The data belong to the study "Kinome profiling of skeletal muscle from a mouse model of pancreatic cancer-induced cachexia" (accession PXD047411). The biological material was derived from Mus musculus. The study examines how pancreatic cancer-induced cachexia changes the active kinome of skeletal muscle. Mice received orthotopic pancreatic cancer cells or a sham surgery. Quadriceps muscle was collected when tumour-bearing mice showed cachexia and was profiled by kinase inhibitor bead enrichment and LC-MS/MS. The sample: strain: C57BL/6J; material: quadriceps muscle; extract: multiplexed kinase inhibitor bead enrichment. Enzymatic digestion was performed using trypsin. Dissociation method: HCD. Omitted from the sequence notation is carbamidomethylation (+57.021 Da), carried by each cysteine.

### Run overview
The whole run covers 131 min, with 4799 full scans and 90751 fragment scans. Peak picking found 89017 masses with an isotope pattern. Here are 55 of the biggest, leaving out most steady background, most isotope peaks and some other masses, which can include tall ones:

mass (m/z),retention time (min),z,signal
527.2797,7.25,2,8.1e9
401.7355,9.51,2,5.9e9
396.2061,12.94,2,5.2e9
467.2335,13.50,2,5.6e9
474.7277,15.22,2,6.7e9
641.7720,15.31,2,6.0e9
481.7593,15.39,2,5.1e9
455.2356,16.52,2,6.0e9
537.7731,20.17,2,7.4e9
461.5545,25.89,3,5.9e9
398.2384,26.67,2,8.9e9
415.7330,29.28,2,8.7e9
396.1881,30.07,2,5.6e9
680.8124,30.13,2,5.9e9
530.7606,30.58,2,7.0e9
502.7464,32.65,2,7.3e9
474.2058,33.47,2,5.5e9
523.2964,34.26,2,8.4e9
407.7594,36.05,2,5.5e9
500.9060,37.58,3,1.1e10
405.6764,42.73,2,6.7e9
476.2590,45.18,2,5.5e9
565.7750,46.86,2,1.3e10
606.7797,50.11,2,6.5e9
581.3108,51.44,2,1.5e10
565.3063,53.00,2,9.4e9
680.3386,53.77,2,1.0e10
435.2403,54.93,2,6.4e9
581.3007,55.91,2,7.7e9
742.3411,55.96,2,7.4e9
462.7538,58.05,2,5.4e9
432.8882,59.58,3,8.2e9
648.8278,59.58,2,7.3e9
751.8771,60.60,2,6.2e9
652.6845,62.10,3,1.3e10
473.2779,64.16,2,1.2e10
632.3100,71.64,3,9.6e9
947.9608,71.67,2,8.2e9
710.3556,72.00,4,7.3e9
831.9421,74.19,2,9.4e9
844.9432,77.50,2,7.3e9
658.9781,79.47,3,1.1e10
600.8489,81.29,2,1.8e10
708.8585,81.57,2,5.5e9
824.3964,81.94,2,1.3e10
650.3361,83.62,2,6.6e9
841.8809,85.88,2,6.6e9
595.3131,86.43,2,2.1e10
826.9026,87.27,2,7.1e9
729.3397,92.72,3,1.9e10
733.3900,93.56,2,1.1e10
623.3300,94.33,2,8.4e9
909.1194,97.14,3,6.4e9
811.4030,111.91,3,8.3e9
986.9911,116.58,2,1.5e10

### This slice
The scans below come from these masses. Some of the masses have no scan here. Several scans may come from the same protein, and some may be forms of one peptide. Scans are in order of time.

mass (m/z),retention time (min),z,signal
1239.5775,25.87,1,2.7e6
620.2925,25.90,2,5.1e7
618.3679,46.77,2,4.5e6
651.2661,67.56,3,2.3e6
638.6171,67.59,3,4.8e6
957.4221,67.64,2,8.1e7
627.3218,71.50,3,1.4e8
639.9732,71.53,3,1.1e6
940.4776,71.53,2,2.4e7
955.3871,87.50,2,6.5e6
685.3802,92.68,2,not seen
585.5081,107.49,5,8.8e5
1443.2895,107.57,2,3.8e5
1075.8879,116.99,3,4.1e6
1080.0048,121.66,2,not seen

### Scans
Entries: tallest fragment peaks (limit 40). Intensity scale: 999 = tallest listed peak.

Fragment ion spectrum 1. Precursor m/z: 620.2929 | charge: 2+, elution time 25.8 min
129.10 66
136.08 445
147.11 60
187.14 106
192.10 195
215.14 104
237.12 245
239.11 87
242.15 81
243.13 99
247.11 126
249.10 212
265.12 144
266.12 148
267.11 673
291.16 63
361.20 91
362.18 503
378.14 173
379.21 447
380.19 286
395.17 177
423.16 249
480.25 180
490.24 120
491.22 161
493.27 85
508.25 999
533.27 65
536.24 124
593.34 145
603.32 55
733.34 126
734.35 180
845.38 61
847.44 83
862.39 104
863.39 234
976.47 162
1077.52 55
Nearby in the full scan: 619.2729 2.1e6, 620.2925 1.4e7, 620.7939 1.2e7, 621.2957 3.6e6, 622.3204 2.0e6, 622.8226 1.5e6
Ranking:
#1 YTIEAENQSGK (0.99)
Source protein: Titin (Ttn, A2ASS6)
Peak annotations:
147.11,y1
291.16,y3
533.27,y5
733.34,y7
862.39,y8
265.12,b2
129.10,y1-H2O
247.11,b2-H2O
237.12,a2
136.08,immonium Y

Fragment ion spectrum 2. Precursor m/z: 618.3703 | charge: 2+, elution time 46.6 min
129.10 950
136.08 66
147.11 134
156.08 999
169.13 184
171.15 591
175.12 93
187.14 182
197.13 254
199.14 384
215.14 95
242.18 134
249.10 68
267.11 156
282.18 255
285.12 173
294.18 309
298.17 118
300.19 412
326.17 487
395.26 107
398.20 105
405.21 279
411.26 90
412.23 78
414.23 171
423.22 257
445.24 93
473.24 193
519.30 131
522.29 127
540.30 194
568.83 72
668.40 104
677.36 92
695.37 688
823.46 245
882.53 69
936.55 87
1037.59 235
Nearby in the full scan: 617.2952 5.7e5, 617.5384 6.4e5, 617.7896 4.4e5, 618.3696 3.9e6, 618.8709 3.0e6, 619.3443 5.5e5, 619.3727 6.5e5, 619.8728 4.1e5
Ranking:
#1 VVTLKPTVLEH (0.99)
Source protein: Titin (Ttn, A2ASS6)
Peak annotations:
156.08,y1
285.12,y2
398.20,y3
695.37,y6
823.46,y7
412.23,y7(2+)
936.55,y8
1037.59,y9
519.30,y9(2+)
568.83,y10(2+)
199.14,b2
300.19,b3
267.11,y2-H2O
677.36,y6-H2O
282.18,b3-H2O
395.26,b4-H2O
411.26,b8-NH3(2+)
171.15,a2
187.14,TL-CO internal
197.13,TL-H2O internal
215.14,TL internal
242.18,LK internal
298.17,PTV internal
540.30,PTVLE internal

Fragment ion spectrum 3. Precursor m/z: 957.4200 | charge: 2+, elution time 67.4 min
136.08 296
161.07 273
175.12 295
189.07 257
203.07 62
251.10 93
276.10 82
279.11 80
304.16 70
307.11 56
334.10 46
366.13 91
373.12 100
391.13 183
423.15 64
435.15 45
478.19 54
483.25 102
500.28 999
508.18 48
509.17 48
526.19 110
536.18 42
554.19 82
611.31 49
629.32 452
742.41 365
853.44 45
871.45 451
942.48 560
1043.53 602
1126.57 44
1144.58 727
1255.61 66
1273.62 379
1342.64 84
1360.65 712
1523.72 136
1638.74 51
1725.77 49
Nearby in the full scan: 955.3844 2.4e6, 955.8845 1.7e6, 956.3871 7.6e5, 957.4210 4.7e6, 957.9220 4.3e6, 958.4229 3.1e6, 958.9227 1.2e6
Ranking:
#1 GMSDYSETTAEIEPVER (0.99)
Source protein: Titin (Ttn, A2ASS6)
Peak annotations:
175.12,y1
304.16,y2
500.28,y4
629.32,y5
742.41,y6
871.45,y7
942.48,y8
1043.53,y9
1144.58,y10
1273.62,y11
1360.65,y12
1523.72,y13
1638.74,y14
1725.77,y15
189.07,b2
276.10,b3
391.13,b4
554.19,b5
483.25,y4-NH3
611.31,y5-H2O
853.44,y7-H2O
1126.57,y10-H2O
1255.61,y11-H2O
1342.64,y12-H2O
373.12,b4-H2O
536.18,b5-H2O
161.07,a2
526.19,a5
203.07,SD internal
251.10,YS internal
334.10,MSD internal
366.13,SDY internal
136.08,immonium Y

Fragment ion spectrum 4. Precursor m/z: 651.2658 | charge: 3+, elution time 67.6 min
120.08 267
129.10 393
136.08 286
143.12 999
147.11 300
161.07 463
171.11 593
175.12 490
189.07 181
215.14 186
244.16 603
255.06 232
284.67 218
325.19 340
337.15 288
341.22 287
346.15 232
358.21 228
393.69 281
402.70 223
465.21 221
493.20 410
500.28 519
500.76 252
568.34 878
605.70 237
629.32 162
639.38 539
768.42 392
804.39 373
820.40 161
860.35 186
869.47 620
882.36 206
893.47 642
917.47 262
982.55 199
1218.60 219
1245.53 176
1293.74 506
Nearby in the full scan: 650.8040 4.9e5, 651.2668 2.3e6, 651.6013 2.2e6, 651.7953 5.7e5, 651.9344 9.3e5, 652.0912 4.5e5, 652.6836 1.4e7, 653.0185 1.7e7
Ranking:
#1 GMSDYSETTAEIEPVER plus a calcium ion in place of two protons (+37.947 Da), site not determined (0.40)
Source protein: Titin (Ttn, A2ASS6), if the peptide is right
Peak annotations:
175.12,y1
500.28,y4
629.32,y5
882.36,y15(2+)
189.07,b2
161.07,a2
136.08,immonium Y

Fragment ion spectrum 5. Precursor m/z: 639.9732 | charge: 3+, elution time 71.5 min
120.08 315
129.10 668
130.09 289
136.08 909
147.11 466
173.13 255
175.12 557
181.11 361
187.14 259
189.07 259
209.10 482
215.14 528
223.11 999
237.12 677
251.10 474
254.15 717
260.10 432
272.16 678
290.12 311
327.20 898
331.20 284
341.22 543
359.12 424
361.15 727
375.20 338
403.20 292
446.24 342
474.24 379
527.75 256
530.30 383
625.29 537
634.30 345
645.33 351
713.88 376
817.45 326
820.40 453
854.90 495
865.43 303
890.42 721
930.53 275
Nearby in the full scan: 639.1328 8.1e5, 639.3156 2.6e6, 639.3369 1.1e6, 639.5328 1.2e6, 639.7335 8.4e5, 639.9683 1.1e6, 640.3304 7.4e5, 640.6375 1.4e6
Ranking: no reliable match

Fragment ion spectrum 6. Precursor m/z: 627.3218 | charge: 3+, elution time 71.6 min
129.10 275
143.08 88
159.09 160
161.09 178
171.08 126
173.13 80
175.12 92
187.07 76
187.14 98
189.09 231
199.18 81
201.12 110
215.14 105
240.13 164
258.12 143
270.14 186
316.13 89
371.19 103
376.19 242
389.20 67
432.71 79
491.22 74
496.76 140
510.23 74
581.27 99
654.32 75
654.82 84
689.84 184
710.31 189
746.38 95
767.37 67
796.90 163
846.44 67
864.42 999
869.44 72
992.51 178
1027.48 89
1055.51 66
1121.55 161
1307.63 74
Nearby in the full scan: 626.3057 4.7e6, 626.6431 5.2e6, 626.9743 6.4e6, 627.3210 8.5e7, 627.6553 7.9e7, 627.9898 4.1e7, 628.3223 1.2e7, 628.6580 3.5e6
Ranking:
#1 STVTLAWEKPLYDGGSR (0.99)
Source protein: Titin (Ttn, A2ASS6)
Peak annotations:
175.12,y1
376.19,y4
491.22,y5
767.37,y7
864.42,y8
432.71,y8(2+)
992.51,y9
496.76,y9(2+)
1121.55,y10
1307.63,y11
654.32,y11(2+)
689.84,y12(2+)
746.38,y13(2+)
796.90,y14(2+)
846.44,y15(2+)
189.09,b2
389.20,b4
171.08,b2-H2O
270.14,b3-H2O
371.19,b4-H2O
161.09,a2
173.13,TV-CO internal
187.14,TL-CO internal
201.12,TV internal
215.14,TL internal
258.12,AW internal
316.13,WE internal
159.09,immonium W
654.82,y11(2+) 13C

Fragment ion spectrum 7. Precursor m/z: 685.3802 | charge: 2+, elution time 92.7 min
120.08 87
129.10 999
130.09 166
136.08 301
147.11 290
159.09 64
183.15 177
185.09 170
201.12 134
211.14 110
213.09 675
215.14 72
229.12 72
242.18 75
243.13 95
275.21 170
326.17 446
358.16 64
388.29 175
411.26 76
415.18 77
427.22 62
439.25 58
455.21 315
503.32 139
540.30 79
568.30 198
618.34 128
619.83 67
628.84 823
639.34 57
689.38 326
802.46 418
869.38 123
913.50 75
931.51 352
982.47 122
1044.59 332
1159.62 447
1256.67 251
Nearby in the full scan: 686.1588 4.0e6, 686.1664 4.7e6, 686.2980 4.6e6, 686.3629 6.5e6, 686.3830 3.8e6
Ranking:
#1 IPDLELADDLKK (0.99)
Source protein: Titin (Ttn, A2ASS6)
Peak annotations:
147.11,y1
275.21,y2
388.29,y3
503.32,y4
618.34,y5
689.38,y6
802.46,y7
931.51,y8
1044.59,y9
1159.62,y10
1256.67,y11
628.84,y11(2+)
211.14,b2
326.17,b3
439.25,b4
568.30,b5
982.47,b9
129.10,y1-H2O
130.09,y1-NH3
913.50,y8-H2O
619.83,y11-H2O(2+)
183.15,a2
411.26,a4
540.30,a5
185.09,PD-CO internal
201.12,DL-CO internal
213.09,PD internal
215.14,LE-CO internal
229.12,DL internal
242.18,LK internal
243.13,LE internal
358.16,DLE internal
415.18,LADD internal
455.21,PDLE internal

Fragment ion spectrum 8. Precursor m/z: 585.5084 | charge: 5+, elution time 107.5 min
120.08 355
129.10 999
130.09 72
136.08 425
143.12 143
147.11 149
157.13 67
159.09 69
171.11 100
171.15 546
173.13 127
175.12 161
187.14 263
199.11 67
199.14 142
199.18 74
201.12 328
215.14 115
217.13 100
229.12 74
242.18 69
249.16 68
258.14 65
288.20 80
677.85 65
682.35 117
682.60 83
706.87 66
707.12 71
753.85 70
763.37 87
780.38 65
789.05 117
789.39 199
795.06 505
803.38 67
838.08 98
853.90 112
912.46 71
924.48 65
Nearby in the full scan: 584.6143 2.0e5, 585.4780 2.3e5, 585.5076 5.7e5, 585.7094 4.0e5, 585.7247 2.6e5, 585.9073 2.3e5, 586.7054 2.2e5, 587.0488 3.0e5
Ranking:
#1 VVTLKPTVLEHTVISLNEGEQYLFR + a calcium ion in place of two protons (+37.947 Da) (site open) (0.40)
Source protein: Titin (Ttn, A2ASS6), if the peptide is right
Peak annotations:
175.12,y1
912.46,y7
753.85,y12(2+)
803.38,y13(2+)
853.90,y14(2+)
795.06,y20(3+)
199.14,b2
171.15,a2
120.08,immonium F
136.08,immonium Y

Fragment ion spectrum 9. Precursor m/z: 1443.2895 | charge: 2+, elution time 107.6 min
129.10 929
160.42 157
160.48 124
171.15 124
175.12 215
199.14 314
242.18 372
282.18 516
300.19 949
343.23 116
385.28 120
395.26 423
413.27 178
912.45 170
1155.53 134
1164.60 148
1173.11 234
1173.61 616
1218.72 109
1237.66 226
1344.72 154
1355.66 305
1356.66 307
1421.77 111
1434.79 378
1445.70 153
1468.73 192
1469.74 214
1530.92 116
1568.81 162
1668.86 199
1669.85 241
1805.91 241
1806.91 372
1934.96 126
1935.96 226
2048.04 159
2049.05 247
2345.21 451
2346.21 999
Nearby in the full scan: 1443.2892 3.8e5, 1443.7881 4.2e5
Compared with scan 2, the neutral mass is about 1649.84 Da heavier. The peaks in common include that scan's b2 and b3. Shifted by that mass: scan 2's y1 to 1805.91 (y15 here), y2 to 1934.96 (y16 here), y3 to 2048.04 (y17 here), y6 to 2345.21 (y20 here).
Ranking:
#1 VVTLKPTVLEHTVISLNEGEQYLFR (0.99)
Source protein: Titin (Ttn, A2ASS6)
Peak annotations:
175.12,y1
912.45,y7
1155.53,y9
1355.66,y11
1468.73,y12
1668.86,y14
1805.91,y15
1934.96,y16
2048.04,y17
2345.21,y20
1173.11,y20(2+)
199.14,b2
300.19,b3
413.27,b4
1530.92,b14
1164.60,y20-NH3(2+)
282.18,b3-H2O
395.26,b4-H2O
171.15,a2
385.28,a4
1434.79,precursor-NH3(2+)
242.18,LK internal
343.23,TLK internal
1173.61,y20(2+) 13C
1356.66,y11 13C
1469.74,y12 13C
1669.85,y14 13C
1806.91,y15 13C
1935.96,y16 13C
2049.05,y17 13C
2346.21,y20 13C

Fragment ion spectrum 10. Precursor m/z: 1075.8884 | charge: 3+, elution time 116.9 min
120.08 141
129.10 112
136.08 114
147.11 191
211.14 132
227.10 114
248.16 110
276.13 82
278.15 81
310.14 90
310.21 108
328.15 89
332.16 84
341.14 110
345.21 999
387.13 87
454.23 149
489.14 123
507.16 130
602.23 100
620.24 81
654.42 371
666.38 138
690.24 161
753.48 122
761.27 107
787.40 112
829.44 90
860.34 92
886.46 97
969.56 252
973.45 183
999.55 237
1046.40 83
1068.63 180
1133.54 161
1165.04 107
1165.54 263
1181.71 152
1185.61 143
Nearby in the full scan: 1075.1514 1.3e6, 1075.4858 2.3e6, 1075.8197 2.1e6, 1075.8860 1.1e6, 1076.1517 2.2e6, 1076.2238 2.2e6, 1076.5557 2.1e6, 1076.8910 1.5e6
Ranking:
#1 VLPENIYGIGEPCETSDAVLVSEVPLVPTK (0.90)
Source protein: Titin (Ttn, A2ASS6)
Peak annotations:
147.11,y1
248.16,y2
345.21,y3
654.42,y6
753.48,y7
969.56,y9
1068.63,y10
1181.71,y11
310.21,b3
666.38,b6
829.44,b7
886.46,b8
999.55,b9
1185.61,b11
129.10,y1-H2O
211.14,LP internal
227.10,PE internal
341.14,PEN internal
387.13,EPC internal
454.23,LPEN internal
690.24,PCETSD internal
136.08,immonium Y

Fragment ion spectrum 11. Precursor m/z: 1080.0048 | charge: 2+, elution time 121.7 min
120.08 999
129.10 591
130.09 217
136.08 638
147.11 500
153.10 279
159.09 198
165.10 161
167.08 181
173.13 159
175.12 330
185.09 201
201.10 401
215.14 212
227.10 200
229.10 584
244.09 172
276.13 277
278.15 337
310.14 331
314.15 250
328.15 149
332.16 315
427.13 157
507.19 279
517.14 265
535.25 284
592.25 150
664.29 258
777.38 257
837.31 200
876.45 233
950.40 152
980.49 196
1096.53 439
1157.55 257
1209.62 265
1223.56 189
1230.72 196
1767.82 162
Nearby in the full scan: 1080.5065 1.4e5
Ranking:
#1 PMYDGGTDIIGYVLEMQEK (0.99)
Source protein: Titin (Ttn, A2ASS6)
Peak annotations:
147.11,y1
535.25,y4
664.29,y5
777.38,y6
876.45,y7
1096.53,y9
1209.62,y10
1767.82,y16
229.10,b2
507.19,b4
837.31,b8
950.40,b9
129.10,y1-H2O
130.09,y1-NH3
201.10,a2
136.08,immonium Y

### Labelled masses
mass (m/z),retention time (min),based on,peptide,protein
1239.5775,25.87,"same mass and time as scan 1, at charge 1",YTIEAENQSGK,Ttn
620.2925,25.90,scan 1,YTIEAENQSGK,Ttn
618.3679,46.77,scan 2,VVTLKPTVLEH,Ttn
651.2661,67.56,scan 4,GMSDYSETTAEIEPVER with a calcium ion in place of two protons (+37.947 Da); the site is not settled (only a guess),"Ttn, if the peptide is right"
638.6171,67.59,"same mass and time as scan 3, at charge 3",GMSDYSETTAEIEPVER,Ttn
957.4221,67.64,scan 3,GMSDYSETTAEIEPVER,Ttn
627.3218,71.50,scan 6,STVTLAWEKPLYDGGSR,Ttn
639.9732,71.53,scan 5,not assigned,-
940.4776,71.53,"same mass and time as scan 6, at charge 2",STVTLAWEKPLYDGGSR,Ttn
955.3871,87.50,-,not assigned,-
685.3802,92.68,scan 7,IPDLELADDLKK,Ttn
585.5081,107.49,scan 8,"VVTLKPTVLEHTVISLNEGEQYLFR plus a calcium ion in place of two protons (+37.947 Da), site not determined (only a guess)","Ttn, if the peptide is right"
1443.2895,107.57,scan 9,VVTLKPTVLEHTVISLNEGEQYLFR,Ttn
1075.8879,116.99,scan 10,VLPENIYGIGEPCETSDAVLVSEVPLVPTK,Ttn
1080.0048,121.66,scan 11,PMYDGGTDIIGYVLEMQEK,Ttn

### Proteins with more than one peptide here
- Scans 1, 2, 3, 6, 7, 9, 10 and 11: 8 peptides of Titin (Ttn, A2ASS6). These scans cover residues 31154-31172, 31213-31229, 31232-31243, 31304-31314, 31400-31429, 31438-31454 and 31473-31497 of its 35213 residues. Scans 4 and 8 may belong here too.